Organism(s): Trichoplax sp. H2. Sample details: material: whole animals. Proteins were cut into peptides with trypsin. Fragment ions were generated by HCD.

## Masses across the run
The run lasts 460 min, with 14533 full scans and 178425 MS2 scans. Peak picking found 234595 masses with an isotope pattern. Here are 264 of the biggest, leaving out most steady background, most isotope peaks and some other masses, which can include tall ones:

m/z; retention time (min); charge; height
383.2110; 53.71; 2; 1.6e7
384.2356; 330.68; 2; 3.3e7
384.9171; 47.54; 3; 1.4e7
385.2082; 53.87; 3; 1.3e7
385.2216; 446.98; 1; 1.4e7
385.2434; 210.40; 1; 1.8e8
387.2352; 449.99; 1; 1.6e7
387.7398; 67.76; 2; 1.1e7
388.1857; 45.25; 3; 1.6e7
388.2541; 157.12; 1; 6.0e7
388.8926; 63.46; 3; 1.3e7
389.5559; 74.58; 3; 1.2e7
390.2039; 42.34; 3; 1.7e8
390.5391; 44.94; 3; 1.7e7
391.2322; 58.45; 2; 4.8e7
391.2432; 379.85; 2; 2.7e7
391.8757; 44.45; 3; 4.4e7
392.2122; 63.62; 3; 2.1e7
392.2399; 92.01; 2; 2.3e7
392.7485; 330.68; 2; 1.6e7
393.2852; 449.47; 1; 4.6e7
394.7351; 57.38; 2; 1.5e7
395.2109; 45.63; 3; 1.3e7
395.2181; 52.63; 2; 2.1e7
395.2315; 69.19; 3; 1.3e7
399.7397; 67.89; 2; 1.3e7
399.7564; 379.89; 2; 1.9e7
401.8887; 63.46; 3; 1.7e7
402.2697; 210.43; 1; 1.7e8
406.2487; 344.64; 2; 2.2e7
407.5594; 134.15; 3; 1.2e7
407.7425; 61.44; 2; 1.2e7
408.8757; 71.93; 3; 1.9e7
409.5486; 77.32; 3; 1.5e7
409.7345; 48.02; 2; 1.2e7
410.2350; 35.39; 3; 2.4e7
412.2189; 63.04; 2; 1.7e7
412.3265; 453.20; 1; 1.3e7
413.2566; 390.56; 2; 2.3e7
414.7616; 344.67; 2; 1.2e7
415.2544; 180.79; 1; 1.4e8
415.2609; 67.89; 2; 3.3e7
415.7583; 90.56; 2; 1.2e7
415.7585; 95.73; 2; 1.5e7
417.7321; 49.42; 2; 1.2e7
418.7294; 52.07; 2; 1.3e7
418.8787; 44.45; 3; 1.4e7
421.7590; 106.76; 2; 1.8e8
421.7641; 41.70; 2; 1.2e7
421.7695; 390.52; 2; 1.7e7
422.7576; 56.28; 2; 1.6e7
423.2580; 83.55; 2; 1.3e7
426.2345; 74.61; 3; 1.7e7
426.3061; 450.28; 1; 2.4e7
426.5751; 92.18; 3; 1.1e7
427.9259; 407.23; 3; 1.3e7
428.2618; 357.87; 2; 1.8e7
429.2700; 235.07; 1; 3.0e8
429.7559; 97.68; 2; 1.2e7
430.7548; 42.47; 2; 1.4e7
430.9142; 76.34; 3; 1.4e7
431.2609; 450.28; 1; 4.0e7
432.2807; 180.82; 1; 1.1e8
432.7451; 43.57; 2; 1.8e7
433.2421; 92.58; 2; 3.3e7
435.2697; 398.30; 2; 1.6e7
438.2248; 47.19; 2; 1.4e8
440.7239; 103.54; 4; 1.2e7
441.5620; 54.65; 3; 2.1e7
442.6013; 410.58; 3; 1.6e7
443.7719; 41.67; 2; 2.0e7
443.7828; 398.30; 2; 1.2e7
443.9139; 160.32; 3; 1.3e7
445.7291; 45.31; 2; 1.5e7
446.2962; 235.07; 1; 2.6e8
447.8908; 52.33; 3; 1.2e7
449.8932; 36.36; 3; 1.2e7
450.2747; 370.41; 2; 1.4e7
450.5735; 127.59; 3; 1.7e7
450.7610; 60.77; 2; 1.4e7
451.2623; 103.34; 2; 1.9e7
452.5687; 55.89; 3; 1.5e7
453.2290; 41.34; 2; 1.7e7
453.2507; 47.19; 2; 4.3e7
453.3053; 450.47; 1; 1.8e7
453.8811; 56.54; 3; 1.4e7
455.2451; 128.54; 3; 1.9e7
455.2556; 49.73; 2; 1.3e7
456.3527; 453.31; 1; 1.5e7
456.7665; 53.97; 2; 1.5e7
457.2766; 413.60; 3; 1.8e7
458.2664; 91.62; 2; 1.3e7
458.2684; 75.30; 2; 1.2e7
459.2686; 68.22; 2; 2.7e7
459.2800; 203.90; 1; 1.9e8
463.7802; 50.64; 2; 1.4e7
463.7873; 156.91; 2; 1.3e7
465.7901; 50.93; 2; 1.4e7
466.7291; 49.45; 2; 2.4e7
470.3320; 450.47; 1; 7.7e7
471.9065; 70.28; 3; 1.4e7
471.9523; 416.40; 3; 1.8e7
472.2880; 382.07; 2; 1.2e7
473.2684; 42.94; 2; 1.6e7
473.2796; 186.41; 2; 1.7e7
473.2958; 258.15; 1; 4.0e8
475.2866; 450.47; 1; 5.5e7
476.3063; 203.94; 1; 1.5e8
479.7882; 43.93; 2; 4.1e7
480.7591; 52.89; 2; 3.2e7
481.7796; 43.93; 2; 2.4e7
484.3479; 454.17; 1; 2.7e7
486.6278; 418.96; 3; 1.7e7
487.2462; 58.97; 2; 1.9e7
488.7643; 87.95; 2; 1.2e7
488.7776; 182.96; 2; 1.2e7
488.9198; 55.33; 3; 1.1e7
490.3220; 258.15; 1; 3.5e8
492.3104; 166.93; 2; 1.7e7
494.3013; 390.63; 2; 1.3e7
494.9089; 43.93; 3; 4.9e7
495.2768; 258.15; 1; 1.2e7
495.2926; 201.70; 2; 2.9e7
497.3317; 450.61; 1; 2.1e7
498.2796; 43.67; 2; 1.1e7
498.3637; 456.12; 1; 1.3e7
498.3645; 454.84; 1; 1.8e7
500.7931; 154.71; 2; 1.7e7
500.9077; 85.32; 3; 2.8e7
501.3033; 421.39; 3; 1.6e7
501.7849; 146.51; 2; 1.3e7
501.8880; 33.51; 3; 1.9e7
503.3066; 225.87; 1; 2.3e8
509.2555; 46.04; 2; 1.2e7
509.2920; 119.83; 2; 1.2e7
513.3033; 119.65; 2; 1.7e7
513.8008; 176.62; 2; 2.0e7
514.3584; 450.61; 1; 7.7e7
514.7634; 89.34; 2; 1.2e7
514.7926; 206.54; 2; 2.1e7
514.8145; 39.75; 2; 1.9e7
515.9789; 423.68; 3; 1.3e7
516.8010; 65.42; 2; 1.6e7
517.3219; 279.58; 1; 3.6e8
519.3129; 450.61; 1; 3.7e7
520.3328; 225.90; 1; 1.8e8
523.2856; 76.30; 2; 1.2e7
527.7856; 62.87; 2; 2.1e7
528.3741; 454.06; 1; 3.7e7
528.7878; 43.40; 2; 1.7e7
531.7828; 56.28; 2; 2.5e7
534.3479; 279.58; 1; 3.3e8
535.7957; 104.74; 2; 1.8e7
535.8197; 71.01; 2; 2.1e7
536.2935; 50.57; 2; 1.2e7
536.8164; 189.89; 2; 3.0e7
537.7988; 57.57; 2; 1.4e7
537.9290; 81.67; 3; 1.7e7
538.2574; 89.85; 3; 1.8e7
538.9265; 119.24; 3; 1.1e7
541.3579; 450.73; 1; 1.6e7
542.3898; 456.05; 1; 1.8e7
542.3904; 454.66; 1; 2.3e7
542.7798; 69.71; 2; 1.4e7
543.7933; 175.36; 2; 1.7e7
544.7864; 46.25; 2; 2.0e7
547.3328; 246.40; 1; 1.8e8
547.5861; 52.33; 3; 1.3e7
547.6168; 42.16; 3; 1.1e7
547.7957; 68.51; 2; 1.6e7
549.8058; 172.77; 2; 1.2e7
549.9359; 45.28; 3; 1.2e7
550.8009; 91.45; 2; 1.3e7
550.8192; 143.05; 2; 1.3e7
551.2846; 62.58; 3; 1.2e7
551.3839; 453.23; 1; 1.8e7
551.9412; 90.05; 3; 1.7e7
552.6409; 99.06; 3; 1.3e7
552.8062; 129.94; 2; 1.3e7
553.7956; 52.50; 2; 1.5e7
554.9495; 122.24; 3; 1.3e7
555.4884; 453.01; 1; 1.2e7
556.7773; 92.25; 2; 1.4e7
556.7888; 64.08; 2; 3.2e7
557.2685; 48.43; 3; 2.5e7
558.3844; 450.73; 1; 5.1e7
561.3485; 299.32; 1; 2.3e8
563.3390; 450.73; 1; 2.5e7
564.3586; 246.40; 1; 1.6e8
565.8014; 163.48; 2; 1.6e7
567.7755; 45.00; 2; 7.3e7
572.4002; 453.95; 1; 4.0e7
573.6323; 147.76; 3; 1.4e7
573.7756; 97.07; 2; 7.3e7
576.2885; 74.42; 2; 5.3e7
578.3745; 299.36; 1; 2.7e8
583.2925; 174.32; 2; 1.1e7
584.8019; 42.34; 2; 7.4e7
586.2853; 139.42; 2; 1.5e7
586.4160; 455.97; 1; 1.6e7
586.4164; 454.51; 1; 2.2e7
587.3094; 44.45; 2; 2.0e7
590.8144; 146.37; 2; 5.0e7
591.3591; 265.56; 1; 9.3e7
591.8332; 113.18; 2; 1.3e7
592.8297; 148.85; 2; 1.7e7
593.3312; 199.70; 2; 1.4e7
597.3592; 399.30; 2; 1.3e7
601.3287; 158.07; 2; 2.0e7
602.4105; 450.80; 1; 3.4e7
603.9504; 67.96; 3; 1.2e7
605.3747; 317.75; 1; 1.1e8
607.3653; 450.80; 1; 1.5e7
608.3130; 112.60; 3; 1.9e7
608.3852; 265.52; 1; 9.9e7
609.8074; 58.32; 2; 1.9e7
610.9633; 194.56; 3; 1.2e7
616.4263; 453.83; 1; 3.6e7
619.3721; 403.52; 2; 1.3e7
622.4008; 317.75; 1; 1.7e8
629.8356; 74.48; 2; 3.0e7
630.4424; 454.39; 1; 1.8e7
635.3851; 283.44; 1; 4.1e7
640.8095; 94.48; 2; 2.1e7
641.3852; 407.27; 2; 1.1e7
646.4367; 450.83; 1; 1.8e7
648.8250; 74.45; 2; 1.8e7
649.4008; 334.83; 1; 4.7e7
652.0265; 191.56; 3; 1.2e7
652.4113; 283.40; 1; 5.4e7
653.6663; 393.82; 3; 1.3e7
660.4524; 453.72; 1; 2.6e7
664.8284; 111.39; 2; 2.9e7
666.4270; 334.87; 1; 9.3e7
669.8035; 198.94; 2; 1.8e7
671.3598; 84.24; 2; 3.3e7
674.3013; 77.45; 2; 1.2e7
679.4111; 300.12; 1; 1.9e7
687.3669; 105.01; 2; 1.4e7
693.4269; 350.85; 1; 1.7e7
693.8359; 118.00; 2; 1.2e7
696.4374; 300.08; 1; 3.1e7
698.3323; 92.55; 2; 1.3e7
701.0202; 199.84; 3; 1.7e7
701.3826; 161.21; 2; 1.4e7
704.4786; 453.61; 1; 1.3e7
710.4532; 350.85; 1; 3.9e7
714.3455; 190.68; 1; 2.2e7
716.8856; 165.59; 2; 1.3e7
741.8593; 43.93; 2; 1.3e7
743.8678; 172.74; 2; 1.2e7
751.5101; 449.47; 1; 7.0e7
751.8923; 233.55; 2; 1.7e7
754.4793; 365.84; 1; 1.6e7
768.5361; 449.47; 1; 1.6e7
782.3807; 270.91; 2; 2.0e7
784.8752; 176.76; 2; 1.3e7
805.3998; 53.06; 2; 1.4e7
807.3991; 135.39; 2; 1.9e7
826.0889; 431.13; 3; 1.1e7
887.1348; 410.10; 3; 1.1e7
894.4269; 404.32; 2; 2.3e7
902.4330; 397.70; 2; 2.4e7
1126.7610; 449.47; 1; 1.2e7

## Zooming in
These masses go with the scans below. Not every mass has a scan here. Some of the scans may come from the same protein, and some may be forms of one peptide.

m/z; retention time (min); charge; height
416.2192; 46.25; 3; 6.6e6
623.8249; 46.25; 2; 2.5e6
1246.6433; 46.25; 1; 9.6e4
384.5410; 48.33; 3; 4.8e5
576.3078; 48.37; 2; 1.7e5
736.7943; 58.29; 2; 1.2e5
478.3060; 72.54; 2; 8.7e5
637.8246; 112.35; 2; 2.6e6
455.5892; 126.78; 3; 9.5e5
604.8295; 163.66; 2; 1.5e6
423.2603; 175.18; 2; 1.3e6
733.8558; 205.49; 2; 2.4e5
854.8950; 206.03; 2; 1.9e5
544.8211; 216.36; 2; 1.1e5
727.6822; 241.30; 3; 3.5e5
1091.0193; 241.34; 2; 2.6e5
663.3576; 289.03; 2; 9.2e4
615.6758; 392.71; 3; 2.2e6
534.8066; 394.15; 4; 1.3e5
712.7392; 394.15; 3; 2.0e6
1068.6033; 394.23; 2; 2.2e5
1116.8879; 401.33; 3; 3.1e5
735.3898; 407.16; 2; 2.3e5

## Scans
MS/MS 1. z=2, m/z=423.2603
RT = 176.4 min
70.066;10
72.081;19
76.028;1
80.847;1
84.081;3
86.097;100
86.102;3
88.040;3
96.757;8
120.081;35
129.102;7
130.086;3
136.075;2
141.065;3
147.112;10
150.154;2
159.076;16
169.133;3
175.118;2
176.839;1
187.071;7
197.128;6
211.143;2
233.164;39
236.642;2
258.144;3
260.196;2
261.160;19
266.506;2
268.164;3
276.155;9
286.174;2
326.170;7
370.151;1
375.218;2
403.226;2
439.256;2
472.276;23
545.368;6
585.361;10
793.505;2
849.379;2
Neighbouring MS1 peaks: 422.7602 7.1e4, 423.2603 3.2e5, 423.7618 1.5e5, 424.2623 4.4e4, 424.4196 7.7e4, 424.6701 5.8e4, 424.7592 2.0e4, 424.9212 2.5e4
Top candidate: LFLPVEK 95%
Interpreted peaks: 70.066 = imm(P) | 72.081 = imm(V) | 84.081 = imm(K-17) | 86.097 = imm(L/I) | 120.081 = imm(F) | 129.102 = y1-18 | 130.086 = y1-17 | 147.112 = y1 | 169.133 = int. PV-28 | 197.128 = int. PV | 211.143 = int. LP | 233.164 = a2 | 236.642 = y4(2+) | 258.144 = y2-18 | 261.160 = b2 | 276.155 = y2 | 326.170 = int. PVE | 439.256 = int. LPVE | 472.276 = y4 | 585.361 = y5

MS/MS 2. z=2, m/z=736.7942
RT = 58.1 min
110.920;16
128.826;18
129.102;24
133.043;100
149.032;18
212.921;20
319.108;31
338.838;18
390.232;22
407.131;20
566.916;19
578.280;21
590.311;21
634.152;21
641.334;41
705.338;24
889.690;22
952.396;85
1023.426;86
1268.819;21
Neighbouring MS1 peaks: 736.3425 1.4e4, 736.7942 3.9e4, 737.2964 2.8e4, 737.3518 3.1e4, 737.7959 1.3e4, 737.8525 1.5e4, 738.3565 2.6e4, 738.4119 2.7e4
Top candidate: SAC(cam)MASC(cam)DAEGSVK 90%
Interpreted peaks: 129.102 = y1-18 | 133.043 = imm(C(cam)) | 319.108 = b3 | 390.232 = y4 | 590.311 = y6 | 705.338 = y7 | 952.396 = y9 | 1023.426 = y10

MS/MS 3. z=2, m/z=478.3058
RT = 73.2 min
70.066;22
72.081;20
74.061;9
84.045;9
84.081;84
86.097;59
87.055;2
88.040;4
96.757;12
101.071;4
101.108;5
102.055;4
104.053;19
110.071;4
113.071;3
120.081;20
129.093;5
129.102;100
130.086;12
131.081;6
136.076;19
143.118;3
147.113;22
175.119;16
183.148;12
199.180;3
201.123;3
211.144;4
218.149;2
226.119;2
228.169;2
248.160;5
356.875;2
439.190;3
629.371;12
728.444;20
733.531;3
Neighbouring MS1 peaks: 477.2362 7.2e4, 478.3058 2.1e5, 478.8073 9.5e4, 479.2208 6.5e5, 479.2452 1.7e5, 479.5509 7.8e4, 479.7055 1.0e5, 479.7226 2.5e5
Top candidate: KVVGGNLLR 90%
Interpreted peaks: 72.081 = imm(V) | 84.081 = imm(K-17) | 86.097 = imm(L/I) | 87.055 = imm(N) | 101.108 = a1 | 175.119 = y1 | 211.144 = b2-17 | 228.169 = b2 | 629.371 = y6 | 728.444 = y7

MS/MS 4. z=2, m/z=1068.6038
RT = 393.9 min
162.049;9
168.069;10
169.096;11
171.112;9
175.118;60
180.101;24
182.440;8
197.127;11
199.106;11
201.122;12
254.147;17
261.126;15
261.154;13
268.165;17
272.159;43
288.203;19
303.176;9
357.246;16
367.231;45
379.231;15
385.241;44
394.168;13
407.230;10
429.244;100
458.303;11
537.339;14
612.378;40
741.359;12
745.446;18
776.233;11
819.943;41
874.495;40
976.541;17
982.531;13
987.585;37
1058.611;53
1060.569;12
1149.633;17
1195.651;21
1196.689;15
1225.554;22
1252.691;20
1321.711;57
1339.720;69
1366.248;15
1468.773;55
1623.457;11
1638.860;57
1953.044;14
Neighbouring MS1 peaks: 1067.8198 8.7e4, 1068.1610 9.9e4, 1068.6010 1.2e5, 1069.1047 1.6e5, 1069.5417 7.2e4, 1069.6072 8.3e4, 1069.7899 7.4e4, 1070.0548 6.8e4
Top candidate: IASLIGLESGHAIESSLAVLR 99%
Interpreted peaks: 171.112 = int. IG | 175.118 = y1 | 201.122 = int. SL | 254.147 = b3-18 | 272.159 = b3 | 288.203 = y2 | 357.246 = a4 | 367.231 = b4-18 | 385.241 = b4 | 458.303 = y4 | 537.339 = b6-18 | 745.446 = y7 | 819.943 = y16(2+) | 874.495 = y8 | 976.541 = y19(2+) | 987.585 = y9 | 1058.611 = y10 | 1060.569 = b11-18 | 1149.633 = b12 | 1195.651 = y11 | 1252.691 = y12 | 1321.711 = y13-18 | 1339.720 = y13 | 1468.773 = y14 | 1638.860 = y16

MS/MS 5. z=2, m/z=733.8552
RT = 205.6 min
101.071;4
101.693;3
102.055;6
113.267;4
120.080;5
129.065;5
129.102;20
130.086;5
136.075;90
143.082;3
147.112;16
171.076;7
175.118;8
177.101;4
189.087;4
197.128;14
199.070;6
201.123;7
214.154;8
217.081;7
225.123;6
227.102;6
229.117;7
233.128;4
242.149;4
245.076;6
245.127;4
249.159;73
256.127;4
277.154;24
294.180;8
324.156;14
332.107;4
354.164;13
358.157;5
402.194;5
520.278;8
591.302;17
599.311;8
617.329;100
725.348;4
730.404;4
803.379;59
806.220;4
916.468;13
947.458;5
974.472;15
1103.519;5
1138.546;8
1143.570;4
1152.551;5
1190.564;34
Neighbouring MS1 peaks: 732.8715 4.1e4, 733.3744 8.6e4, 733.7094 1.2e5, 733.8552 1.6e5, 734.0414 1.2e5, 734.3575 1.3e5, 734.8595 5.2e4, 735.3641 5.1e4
Top candidate: LYSEDELPPEFK 99%
Interpreted peaks: 102.055 = imm(E) | 120.080 = imm(F) | 129.102 = y1-18 | 130.086 = y1-17 | 136.075 = imm(Y) | 147.112 = y1 | 189.087 = int. SE-28 | 199.070 = int. SE-18 | 217.081 = int. SE | 227.102 = int. PE | 245.076 = int. ED | 249.159 = a2 | 277.154 = b2 | 294.180 = y2 | 324.156 = int. PPE | 332.107 = int. SED | 358.157 = int. DEL | 520.278 = y4 | 599.311 = y5-18 | 617.329 = y5 | 725.348 = precursor-17(2+) | 730.404 = y6 | 974.472 = y8 | 1103.519 = y9 | 1190.564 = y10

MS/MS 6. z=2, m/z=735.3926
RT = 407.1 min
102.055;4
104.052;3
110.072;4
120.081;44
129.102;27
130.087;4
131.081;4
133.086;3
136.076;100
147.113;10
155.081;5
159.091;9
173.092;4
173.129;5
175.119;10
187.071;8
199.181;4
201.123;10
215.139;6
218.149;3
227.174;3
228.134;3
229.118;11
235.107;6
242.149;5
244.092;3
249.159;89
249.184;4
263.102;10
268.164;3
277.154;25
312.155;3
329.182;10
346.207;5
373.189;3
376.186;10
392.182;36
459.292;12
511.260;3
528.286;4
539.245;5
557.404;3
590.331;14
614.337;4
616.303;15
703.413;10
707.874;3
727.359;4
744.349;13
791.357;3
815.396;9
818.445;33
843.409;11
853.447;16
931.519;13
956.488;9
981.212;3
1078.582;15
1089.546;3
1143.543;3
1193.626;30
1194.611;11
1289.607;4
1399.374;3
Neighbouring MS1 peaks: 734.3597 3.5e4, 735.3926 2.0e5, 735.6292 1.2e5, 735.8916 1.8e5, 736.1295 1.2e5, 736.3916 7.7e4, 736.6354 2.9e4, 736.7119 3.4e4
Top candidate: YLDFLDIMLQAK 99%
Interpreted peaks: 104.052 = imm(M) | 120.081 = imm(F) | 129.102 = y1-18 | 130.087 = y1-17 | 136.076 = imm(Y) | 147.113 = y1 | 201.123 = y2-17 | 218.149 = y2 | 229.118 = int. LD | 235.107 = int. DF-28 | 242.149 = int. LQ | 249.159 = a2 | 263.102 = int. DF | 277.154 = b2 | 329.182 = y3-17 | 346.207 = y3 | 373.189 = int. MLQ | 376.186 = int. LDF | 392.182 = b3 | 459.292 = y4 | 539.245 = b4 | 590.331 = y5 | 703.413 = y6 | 818.445 = y7 | 931.519 = y8 | 1078.582 = y9 | 1193.626 = y10

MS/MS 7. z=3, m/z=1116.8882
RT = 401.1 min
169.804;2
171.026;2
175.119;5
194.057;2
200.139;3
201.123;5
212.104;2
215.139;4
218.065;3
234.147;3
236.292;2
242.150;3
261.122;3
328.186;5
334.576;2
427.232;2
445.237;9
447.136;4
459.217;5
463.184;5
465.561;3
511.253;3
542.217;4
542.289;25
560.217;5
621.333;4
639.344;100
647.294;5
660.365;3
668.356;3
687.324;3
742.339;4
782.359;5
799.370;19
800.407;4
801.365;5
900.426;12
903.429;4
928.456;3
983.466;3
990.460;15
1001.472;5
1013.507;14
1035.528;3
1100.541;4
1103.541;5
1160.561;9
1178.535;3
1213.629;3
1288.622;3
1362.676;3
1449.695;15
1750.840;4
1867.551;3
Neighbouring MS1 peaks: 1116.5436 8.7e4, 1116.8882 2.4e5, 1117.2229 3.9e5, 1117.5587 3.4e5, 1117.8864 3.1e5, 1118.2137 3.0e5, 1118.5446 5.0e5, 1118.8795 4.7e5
Top candidate: ITDDDIQSLVLDISGTNVSTTFLTC(cam)PPPNSK 99%
Interpreted peaks: 201.123 = int. SL | 212.104 = int. PN | 215.139 = b2 | 234.147 = y2 | 242.150 = int. IQ | 328.186 = int. VLD | 427.232 = y4-18 | 445.237 = y4 | 447.136 = int. TDDD | 542.217 = b5-18 | 542.289 = y5 | 560.217 = b5 | 621.333 = y6-18 | 639.344 = y6 | 782.359 = y7-17 | 799.370 = y7 | 801.365 = b7 | 900.426 = y8 | 983.466 = b9-18 | 1001.472 = b9 | 1013.507 = y9 | 1100.541 = b10 | 1160.561 = y10 | 1213.629 = b11 | 1362.676 = y12 | 1449.695 = y13

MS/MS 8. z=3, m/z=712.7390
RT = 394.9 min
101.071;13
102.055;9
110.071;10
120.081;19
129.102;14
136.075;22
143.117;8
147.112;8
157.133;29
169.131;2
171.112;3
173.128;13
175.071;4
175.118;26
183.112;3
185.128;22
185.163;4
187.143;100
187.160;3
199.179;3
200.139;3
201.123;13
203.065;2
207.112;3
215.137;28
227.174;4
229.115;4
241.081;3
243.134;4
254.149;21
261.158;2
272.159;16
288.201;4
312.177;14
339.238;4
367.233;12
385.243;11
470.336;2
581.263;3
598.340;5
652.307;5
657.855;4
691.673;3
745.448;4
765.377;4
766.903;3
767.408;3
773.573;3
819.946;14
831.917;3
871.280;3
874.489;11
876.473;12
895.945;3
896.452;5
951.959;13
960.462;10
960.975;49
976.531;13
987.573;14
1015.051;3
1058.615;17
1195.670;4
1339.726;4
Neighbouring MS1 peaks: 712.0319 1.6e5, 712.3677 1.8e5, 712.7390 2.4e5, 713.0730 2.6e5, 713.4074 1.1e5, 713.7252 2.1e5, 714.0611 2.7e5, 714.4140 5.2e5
Same neutral mass as scan 4, in a different charge state. The peaks in common include that scan's y7, y8, y9, y10, y11, y13, y16(2+) and y19(2+).
Top candidate: IASLIGLESGHAIESSLAVLR 99%
Interpreted peaks: 102.055 = imm(E) | 110.071 = imm(H) | 157.133 = a2 | 175.118 = y1 | 185.128 = b2 | 254.149 = b3-18 | 272.159 = b3 | 288.201 = y2 | 367.233 = b4-18 | 385.243 = b4 | 598.340 = y11(2+) | 745.448 = y7 | 819.946 = y16(2+) | 874.489 = y8 | 876.473 = y17(2+) | 976.531 = y19(2+) | 987.573 = y9 | 1058.615 = y10 | 1195.670 = y11 | 1339.726 = y13

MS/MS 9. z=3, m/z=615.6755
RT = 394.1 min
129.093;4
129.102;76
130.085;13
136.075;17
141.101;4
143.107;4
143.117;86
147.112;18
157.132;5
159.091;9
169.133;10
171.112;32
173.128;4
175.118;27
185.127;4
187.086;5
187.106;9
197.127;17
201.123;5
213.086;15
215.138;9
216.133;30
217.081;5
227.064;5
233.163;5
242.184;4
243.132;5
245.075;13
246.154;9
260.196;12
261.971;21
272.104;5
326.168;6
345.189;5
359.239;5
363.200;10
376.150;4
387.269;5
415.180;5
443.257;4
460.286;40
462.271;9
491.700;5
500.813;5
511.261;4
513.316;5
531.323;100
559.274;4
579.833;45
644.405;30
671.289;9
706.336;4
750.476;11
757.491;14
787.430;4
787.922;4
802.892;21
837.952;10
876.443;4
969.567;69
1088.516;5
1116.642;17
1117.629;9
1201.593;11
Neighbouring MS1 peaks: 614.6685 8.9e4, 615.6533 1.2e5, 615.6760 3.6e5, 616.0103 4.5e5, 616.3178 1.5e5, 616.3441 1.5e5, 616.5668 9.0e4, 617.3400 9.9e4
Top candidate: GLEDVSKFPDLIATLAR 99%
Interpreted peaks: 143.117 = a2 | 157.132 = int. IA-28 | 171.112 = b2 | 175.118 = y1 | 185.127 = int. IA | 187.106 = int. VS | 197.127 = int. TL-18 | 213.086 = int. PD | 215.138 = int. TL | 216.133 = int. SK | 217.081 = int. ED-28 | 227.064 = int. ED-18 | 243.132 = int. LE | 245.075 = int. ED | 246.154 = y2 | 326.168 = int. PDL | 345.189 = int. SKF-18 | 359.239 = y3 | 363.200 = int. SKF | 415.180 = b4 | 443.257 = y4-17 | 460.286 = y4 | 462.271 = int. VSKF | 513.316 = y5-18 | 531.323 = y5 | 644.405 = y6 | 757.491 = y7 | 837.952 = y15(2+) | 876.443 = b8 | 969.567 = y9 | 1088.516 = b10 | 1116.642 = y10 | 1201.593 = b11

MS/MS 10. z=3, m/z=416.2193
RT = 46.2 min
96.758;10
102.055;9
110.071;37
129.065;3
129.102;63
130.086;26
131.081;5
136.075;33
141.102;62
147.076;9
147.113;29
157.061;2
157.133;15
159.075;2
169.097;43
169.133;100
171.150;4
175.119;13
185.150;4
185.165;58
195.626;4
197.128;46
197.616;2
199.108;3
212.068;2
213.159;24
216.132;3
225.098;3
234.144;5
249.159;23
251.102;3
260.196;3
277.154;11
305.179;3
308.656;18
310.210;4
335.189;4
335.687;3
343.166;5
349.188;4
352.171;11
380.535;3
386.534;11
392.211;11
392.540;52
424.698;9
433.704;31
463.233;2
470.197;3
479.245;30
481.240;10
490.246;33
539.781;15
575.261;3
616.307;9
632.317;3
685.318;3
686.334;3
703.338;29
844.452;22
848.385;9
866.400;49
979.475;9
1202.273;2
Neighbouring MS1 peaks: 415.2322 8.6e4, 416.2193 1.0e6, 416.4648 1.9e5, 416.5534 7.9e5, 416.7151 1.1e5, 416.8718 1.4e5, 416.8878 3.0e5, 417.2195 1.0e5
Top candidate: APVIYSHSSASK 99%
Interpreted peaks: 110.071 = imm(H) | 129.102 = y1-18 | 130.086 = y1-17 | 131.081 = int. SA-28 | 136.075 = imm(Y) | 141.102 = a2 | 147.113 = y1 | 159.075 = int. SA | 169.097 = b2 | 169.133 = int. PV-28 | 185.165 = int. VI-28 | 197.128 = int. PV | 213.159 = int. VI | 216.132 = y2-18 | 225.098 = int. SH | 234.144 = y2 | 249.159 = int. IY-28 | 251.102 = int. YS | 277.154 = int. IY | 305.179 = y3 | 308.656 = y6(2+) | 310.210 = int. PVI | 343.166 = y7-18(2+) | 352.171 = y7(2+) | 392.211 = y4 | 392.540 = y11(3+) | 424.698 = y8-18(2+) | 433.704 = y8(2+) | 479.245 = y5 | 481.240 = y9-18(2+) | 490.246 = y9(2+) | 539.781 = y10(2+) | 616.307 = y6 | 685.318 = y7-18 | 703.338 = y7 | 848.385 = y8-18 | 866.400 = y8 | 979.475 = y9

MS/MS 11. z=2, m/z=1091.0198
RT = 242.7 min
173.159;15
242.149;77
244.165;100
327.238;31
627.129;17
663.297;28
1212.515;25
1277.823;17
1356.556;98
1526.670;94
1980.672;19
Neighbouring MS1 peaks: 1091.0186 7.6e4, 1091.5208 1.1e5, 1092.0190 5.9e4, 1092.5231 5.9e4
Top candidate: IAGINSVGLGSDYDGVC(cam)C(cam)VPK 90%
Interpreted peaks: 242.149 = b3 | 244.165 = y2 | 663.297 = y5 | 1212.515 = y10 | 1356.556 = y12 | 1526.670 = y14

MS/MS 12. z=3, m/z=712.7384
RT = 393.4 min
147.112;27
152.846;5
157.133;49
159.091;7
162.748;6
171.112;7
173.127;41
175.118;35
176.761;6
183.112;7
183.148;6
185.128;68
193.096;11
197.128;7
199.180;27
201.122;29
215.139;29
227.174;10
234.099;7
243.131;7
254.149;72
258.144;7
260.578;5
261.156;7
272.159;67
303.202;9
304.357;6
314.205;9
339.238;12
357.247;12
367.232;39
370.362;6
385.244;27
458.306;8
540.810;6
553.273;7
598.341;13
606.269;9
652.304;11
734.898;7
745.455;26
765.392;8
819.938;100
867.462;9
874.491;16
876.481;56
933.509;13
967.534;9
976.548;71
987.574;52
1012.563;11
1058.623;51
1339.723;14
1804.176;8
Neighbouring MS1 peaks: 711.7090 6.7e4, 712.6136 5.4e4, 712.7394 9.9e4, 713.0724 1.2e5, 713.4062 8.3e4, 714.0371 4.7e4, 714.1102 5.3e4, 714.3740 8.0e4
Same neutral mass as scan 4, at another charge. The peaks in common include that scan's y4, y7, y8, y9, y10, y13, y16(2+) and y19(2+).
Top candidate: IASLIGLESGHAIESSLAVLR 99%
Interpreted peaks: 157.133 = a2 | 171.112 = int. IG | 173.127 = int. SL-28 | 175.118 = y1 | 183.112 = int. SL-18 | 185.128 = b2 | 199.180 = int. LI-28 | 201.122 = int. SL | 215.139 = int. LE-28 | 227.174 = int. LI | 243.131 = int. LE | 254.149 = b3-18 | 272.159 = b3 | 314.205 = int. SLI | 357.247 = a4 | 367.232 = b4-18 | 385.244 = b4 | 458.306 = y4 | 598.341 = y11(2+) | 734.898 = y14(2+) | 745.455 = y7 | 819.938 = y16(2+) | 867.462 = y17-18(2+) | 874.491 = y8 | 876.481 = y17(2+) | 967.534 = y19-18(2+) | 976.548 = y19(2+) | 987.574 = y9 | 1058.623 = y10 | 1339.723 = y13

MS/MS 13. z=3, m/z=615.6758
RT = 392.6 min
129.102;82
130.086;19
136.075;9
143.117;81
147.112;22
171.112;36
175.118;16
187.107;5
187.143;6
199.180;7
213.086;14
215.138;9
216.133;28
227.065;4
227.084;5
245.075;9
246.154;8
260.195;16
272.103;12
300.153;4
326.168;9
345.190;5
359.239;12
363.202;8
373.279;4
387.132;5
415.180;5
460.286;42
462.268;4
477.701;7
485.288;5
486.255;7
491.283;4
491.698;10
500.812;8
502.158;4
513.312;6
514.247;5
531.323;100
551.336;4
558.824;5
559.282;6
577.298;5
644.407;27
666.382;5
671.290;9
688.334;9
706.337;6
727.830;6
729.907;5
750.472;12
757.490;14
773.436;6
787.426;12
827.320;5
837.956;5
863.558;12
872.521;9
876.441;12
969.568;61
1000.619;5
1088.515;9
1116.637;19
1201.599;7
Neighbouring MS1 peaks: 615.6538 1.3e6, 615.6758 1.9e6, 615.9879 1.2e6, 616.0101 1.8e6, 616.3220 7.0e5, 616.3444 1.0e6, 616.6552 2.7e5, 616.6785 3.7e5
The same precursor as scan 9, but 2 min earlier. Recurring here: scan 9's y3, y4, y5, y6, y7, y9, y10 and y15(2+).
Top candidate: GLEDVSKFPDLIATLAR 99%
Interpreted peaks: 143.117 = a2 | 171.112 = b2 | 175.118 = y1 | 187.107 = int. VS | 187.143 = int. TL-28 | 213.086 = int. PD | 215.138 = int. TL | 216.133 = int. SK | 227.065 = int. ED-18 | 245.075 = int. ED | 246.154 = y2 | 300.153 = b3 | 326.168 = int. PDL | 345.190 = int. SKF-18 | 359.239 = y3 | 363.202 = int. SKF | 415.180 = b4 | 460.286 = y4 | 462.268 = int. VSKF | 485.288 = y9(2+) | 486.255 = a5 | 513.312 = y5-18 | 514.247 = b5 | 531.323 = y5 | 558.824 = y10(2+) | 644.407 = y6 | 666.382 = y12(2+) | 757.490 = y7 | 773.436 = y14(2+) | 837.956 = y15(2+) | 872.521 = y8 | 876.441 = b8 | 969.568 = y9 | 1088.515 = b10 | 1116.637 = y10 | 1201.599 = b11

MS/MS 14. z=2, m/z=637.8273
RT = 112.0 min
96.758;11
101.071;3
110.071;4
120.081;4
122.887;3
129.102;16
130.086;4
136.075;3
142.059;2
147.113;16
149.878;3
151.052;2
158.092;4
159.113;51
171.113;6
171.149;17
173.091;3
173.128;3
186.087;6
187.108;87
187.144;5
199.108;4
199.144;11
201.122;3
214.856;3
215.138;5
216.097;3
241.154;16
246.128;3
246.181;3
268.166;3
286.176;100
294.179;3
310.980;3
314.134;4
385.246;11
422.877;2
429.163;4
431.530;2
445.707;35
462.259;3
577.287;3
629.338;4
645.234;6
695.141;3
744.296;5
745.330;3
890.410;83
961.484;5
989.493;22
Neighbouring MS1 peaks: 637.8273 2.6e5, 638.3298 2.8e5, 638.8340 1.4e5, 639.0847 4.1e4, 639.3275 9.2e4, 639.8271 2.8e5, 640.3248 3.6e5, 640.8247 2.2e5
Top candidate: SVVVPTDDSEVK 99%
Interpreted peaks: 129.102 = y1-18 | 130.086 = y1-17 | 147.113 = y1 | 159.113 = a2 | 171.113 = int. PT-28 | 171.149 = int. VV-28 | 187.108 = b2 | 199.108 = int. PT | 199.144 = int. VV | 246.181 = y2 | 268.166 = b3-18 | 286.176 = b3 | 314.134 = int. PTD | 385.246 = b4 | 429.163 = int. PTDD | 445.707 = y8(2+) | 462.259 = y4 | 577.287 = y5 | 645.234 = int. PTDDSE | 890.410 = y8 | 989.493 = y9

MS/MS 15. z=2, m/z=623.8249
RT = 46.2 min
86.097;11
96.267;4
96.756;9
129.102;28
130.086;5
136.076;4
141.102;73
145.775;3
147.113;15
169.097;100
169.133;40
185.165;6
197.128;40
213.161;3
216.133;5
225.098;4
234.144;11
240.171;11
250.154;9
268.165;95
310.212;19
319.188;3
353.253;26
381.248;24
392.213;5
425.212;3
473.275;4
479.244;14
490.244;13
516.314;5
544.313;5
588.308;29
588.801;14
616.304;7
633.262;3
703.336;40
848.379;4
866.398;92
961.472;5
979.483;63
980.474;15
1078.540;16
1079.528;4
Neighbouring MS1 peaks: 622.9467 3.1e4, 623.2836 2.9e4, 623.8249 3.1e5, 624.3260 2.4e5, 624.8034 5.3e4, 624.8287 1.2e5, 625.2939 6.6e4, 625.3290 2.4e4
Same neutral mass as scan 10, in a different charge state and at about the same time. The peaks in common include scan 10's y2, y4, y5, y6, y7, y8, y9 and y9(2+).
Top candidate: APVIYSHSSASK 99%
Interpreted peaks: 86.097 = imm(L/I) | 129.102 = y1-18 | 130.086 = y1-17 | 136.076 = imm(Y) | 141.102 = a2 | 147.113 = y1 | 169.097 = b2 | 169.133 = int. PV-28 | 185.165 = int. VI-28 | 197.128 = int. PV | 213.161 = int. VI | 216.133 = y2-18 | 225.098 = int. SH | 234.144 = y2 | 240.171 = a3 | 250.154 = b3-18 | 268.165 = b3 | 310.212 = int. PVI | 353.253 = a4 | 381.248 = b4 | 392.213 = y4 | 473.275 = int. PVIY | 479.244 = y5 | 490.244 = y9(2+) | 516.314 = a5 | 544.313 = b5 | 588.308 = y11(2+) | 616.304 = y6 | 703.336 = y7 | 866.398 = y8 | 961.472 = y9-18 | 979.483 = y9

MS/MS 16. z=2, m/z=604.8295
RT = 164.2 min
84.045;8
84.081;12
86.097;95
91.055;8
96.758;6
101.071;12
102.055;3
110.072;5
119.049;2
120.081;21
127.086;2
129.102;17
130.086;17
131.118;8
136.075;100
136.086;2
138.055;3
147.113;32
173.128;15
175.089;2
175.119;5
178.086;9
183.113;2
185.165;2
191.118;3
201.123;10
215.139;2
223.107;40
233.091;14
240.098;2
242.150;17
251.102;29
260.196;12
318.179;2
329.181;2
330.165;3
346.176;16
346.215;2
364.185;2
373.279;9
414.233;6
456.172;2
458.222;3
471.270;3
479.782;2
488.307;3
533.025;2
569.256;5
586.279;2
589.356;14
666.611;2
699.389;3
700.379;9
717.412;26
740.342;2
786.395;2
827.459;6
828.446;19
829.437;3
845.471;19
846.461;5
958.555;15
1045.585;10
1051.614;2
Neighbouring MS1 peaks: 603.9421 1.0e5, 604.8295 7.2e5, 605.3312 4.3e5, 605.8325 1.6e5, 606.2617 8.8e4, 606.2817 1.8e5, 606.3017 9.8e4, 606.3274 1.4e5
Top candidate: YSLQQTDLIK 99%
Interpreted peaks: 84.045 = imm(Q-17) | 84.081 = imm(K-17) | 86.097 = imm(L/I) | 101.071 = imm(Q) | 129.102 = y1-18 | 130.086 = y1-17 | 136.075 = imm(Y) | 147.113 = y1 | 173.128 = int. SL-28 | 183.113 = int. SL-18 | 201.123 = int. SL | 223.107 = a2 | 233.091 = b2-18 | 242.150 = int. LQ | 251.102 = b2 | 260.196 = y2 | 329.181 = int. SLQ | 330.165 = int. TDL | 346.176 = b3-18 | 364.185 = b3 | 373.279 = y3 | 414.233 = y7-18(2+) | 458.222 = int. QTDL | 471.270 = y8-17(2+) | 479.782 = y8(2+) | 488.307 = y4 | 589.356 = y5 | 700.379 = y6-17 | 717.412 = y6 | 827.459 = y7-18 | 828.446 = y7-17 | 845.471 = y7 | 958.555 = y8 | 1045.585 = y9

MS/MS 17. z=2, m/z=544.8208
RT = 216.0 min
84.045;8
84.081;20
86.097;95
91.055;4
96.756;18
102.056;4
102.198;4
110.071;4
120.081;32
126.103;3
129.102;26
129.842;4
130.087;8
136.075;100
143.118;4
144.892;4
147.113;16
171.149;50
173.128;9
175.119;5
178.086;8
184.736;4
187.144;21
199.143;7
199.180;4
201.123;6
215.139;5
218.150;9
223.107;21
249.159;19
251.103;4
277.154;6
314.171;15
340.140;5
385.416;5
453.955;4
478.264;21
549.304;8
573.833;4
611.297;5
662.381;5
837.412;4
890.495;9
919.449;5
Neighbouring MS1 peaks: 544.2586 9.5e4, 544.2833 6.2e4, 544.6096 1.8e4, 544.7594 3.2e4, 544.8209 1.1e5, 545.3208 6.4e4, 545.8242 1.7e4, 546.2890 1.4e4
Top candidate: unidentified

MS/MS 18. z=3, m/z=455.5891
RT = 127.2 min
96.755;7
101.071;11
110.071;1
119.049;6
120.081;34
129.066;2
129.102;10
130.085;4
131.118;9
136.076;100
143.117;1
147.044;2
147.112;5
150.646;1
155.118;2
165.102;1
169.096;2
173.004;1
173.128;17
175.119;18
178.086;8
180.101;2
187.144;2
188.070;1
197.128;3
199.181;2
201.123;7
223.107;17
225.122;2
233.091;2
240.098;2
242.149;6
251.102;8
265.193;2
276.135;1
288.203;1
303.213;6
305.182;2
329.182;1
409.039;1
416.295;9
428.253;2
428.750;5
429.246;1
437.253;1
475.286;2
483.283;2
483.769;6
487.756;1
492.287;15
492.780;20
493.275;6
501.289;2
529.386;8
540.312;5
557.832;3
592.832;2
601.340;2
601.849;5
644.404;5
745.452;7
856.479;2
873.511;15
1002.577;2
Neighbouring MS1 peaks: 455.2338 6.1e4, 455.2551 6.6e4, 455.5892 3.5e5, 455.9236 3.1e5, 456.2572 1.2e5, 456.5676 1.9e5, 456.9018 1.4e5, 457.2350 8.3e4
Relative to scan 16, the neutral mass is about 156.10 Da heavier. The peaks in common include scan 16's b2. Moved by the same mass: that scan's y1 to 303.213 (y2 here), y2 to 416.295 (y3 here), y3 to 529.386 (y4 here), y4 to 644.404 (y5 here), y5 to 745.452 (y6 here).
Top candidate: YSLQQTDLIKR 99%
Interpreted peaks: 101.071 = imm(Q) | 136.076 = imm(Y) | 173.128 = int. SL-28 | 175.119 = y1 | 201.123 = int. SL | 223.107 = a2 | 233.091 = b2-18 | 242.149 = int. LQ | 251.102 = b2 | 265.193 = y4(2+) | 303.213 = y2 | 329.182 = int. SLQ | 416.295 = y3 | 428.253 = y7-18(2+) | 428.750 = y7-17(2+) | 437.253 = y7(2+) | 492.287 = y8-18(2+) | 492.780 = y8-17(2+) | 501.289 = y8(2+) | 529.386 = y4 | 557.832 = y9(2+) | 592.832 = y10-17(2+) | 601.340 = y10(2+) | 644.404 = y5 | 745.452 = y6 | 856.479 = y7-17 | 873.511 = y7

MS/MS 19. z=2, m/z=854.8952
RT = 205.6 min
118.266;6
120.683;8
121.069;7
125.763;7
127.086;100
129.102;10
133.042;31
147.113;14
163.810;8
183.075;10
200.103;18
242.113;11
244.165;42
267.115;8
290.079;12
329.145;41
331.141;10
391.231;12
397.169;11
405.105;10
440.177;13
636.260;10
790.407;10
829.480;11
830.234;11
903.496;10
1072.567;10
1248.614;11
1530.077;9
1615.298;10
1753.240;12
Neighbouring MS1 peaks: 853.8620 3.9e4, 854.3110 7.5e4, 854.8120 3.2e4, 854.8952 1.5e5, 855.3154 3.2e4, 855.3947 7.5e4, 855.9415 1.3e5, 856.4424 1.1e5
Top candidate: GLC(cam)EDTEIDGQVFPK at M+1 90%
Interpreted peaks: 129.102 = y1-18 | 133.042 = imm(C(cam)) | 147.113 = y1 | 244.165 = y2 | 331.141 = b3 | 391.231 = y3 | 405.105 = int. C(cam)ED | 790.407 = y7 | 903.496 = y8 | 1248.614 = y11

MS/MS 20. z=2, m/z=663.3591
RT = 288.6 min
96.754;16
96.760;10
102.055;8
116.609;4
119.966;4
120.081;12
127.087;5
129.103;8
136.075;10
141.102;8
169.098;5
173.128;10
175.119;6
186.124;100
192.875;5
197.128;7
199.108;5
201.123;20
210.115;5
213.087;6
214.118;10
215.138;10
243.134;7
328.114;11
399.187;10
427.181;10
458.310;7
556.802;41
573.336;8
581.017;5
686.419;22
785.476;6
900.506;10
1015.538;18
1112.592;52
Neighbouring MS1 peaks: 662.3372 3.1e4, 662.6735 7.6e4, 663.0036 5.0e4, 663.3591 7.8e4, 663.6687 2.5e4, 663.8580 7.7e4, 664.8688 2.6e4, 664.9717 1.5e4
Top candidate: NVPDDVLDLVAR 99%
Interpreted peaks: 175.119 = y1 | 186.124 = a2 | 197.128 = int. VP | 213.087 = int. PD | 214.118 = b2 | 328.114 = int. PDD | 427.181 = int. VPDD | 458.310 = y4 | 556.802 = y10(2+) | 573.336 = y5 | 686.419 = y6 | 785.476 = y7 | 900.506 = y8 | 1015.538 = y9 | 1112.592 = y10

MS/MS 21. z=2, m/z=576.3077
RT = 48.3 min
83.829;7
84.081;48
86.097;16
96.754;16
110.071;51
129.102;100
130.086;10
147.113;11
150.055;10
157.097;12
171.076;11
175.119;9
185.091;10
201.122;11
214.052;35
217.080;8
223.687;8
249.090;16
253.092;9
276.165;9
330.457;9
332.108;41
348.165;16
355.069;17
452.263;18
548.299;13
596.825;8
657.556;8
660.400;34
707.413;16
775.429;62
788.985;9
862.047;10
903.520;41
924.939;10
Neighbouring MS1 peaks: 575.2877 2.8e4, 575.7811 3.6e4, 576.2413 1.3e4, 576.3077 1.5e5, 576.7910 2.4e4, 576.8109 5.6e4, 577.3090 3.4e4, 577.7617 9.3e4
Top candidate: TM(ox)KDTLAVTR 99%
Interpreted peaks: 84.081 = imm(K-17) | 86.097 = imm(L/I) | 175.119 = y1 | 185.091 = b2-64 | 249.090 = b2 | 276.165 = y2 | 452.263 = y8(2+) | 660.400 = y6 | 775.429 = y7 | 903.520 = y8

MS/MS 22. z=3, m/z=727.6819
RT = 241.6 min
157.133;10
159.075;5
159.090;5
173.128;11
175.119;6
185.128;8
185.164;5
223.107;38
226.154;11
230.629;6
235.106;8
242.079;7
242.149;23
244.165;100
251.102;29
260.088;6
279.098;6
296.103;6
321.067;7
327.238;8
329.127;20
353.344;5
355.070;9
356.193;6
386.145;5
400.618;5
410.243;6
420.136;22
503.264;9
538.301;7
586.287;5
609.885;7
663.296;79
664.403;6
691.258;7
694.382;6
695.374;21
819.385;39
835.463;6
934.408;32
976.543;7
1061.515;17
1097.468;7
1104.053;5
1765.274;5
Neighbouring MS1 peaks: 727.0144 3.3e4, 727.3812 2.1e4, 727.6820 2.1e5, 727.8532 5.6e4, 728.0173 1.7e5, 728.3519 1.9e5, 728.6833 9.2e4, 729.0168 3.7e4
The same neutral mass as scan 11, in a different charge state. Recurring here: that scan's b3, y2 and y5.
Top candidate: IAGINSVGLGSDYDGVC(cam)C(cam)VPK 90%
Interpreted peaks: 157.133 = a2 | 185.128 = b2 | 226.154 = y2-18 | 242.079 = int. GSD-18 | 242.149 = b3 | 244.165 = y2 | 251.102 = int. DY-28 | 260.088 = int. GSD | 279.098 = int. DY | 321.067 = int. C(cam)C(cam) | 356.193 = int. AGIN | 420.136 = int. VC(cam)C(cam) | 503.264 = y4 | 538.301 = b6-18 | 663.296 = y5 | 694.382 = b8-18 | 695.374 = b8-17 | 819.385 = y7 | 934.408 = y8 | 1097.468 = y9

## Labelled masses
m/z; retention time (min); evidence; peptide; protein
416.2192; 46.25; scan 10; APVIYSHSSASK; Dipeptidase (B3RVF5)
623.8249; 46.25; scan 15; APVIYSHSSASK; Dipeptidase (B3RVF5)
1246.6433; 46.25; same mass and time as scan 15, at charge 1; APVIYSHSSASK; Dipeptidase (B3RVF5)
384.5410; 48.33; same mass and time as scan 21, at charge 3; TM(ox)KDTLAVTR; Dipeptidase (B3RVF5)
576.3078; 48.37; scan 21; TM(ox)KDTLAVTR; Dipeptidase (B3RVF5)
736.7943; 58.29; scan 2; SAC(cam)MASC(cam)DAEGSVK; Pre-mRNA processing factor 4 (PRP4)-like domain-containing protein (B3RNA4)
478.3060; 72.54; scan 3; KVVGGNLLR; Dipeptidase (B3RVF5)
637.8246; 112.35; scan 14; SVVVPTDDSEVK; Pre-mRNA processing factor 4 (PRP4)-like domain-containing protein (B3RNA4)
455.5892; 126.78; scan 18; YSLQQTDLIKR; Dipeptidase (B3RVF5)
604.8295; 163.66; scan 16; YSLQQTDLIK; Dipeptidase (B3RVF5)
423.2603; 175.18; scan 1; LFLPVEK; CFA20 domain-containing protein (B3RVF7)
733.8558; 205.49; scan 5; LYSEDELPPEFK; CFA20 domain-containing protein (B3RVF7)
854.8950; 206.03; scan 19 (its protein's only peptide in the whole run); GLC(cam)EDTEIDGQVFPK at M+1; Cytochrome P450 (B3SCC6) (rests on one peptide)
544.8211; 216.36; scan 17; not assigned; -
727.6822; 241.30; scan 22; IAGINSVGLGSDYDGVC(cam)C(cam)VPK; Dipeptidase (B3RVF5)
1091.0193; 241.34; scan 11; IAGINSVGLGSDYDGVC(cam)C(cam)VPK; Dipeptidase (B3RVF5)
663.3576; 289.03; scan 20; NVPDDVLDLVAR; Dipeptidase (B3RVF5)
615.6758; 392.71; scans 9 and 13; GLEDVSKFPDLIATLAR; Dipeptidase (B3RVF5)
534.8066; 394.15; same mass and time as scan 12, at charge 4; IASLIGLESGHAIESSLAVLR; Dipeptidase (B3RVF5)
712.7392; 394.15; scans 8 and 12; IASLIGLESGHAIESSLAVLR; Dipeptidase (B3RVF5)
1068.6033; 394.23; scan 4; IASLIGLESGHAIESSLAVLR; Dipeptidase (B3RVF5)
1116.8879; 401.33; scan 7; ITDDDIQSLVLDISGTNVSTTFLTC(cam)PPPNSK; CFA20 domain-containing protein (B3RVF7)
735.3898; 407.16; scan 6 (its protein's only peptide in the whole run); YLDFLDIMLQAK; Cytochrome P450 (B3SCC6) (rests on one peptide)

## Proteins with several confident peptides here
- Scans 1, 5 and 7: 3 peptides of CFA20 domain-containing protein (TRIADDRAFT_23937, B3RVF7, Trichoplax adhaerens). These scans cover residues 37-67 and 172-190 of its 192 residues.
- Scans 2 and 14: 2 peptides of Pre-mRNA processing factor 4 (PRP4)-like domain-containing protein (TRIADDRAFT_21736, B3RNA4, Trichoplax adhaerens). These scans cover residues 54-65 and 257-270 of its 484 residues.
- Scans 3, 4, 8, 9, 10, 11, 12, 13, 15, 16, 18, 20, 21 and 22: 9 peptides of Dipeptidase (TRIADDRAFT_37552, B3RVF5, Trichoplax adhaerens). These scans cover residues 85-95, 122-142, 203-224, 231-242, 278-315 and 325-333 of its 371 residues.
- Scans 6 and 19: 2 peptides of Cytochrome P450 (TRIADDRAFT_33160, B3SCC6, Trichoplax adhaerens). These scans cover residues 267-278 and 371-385 of its 491 residues.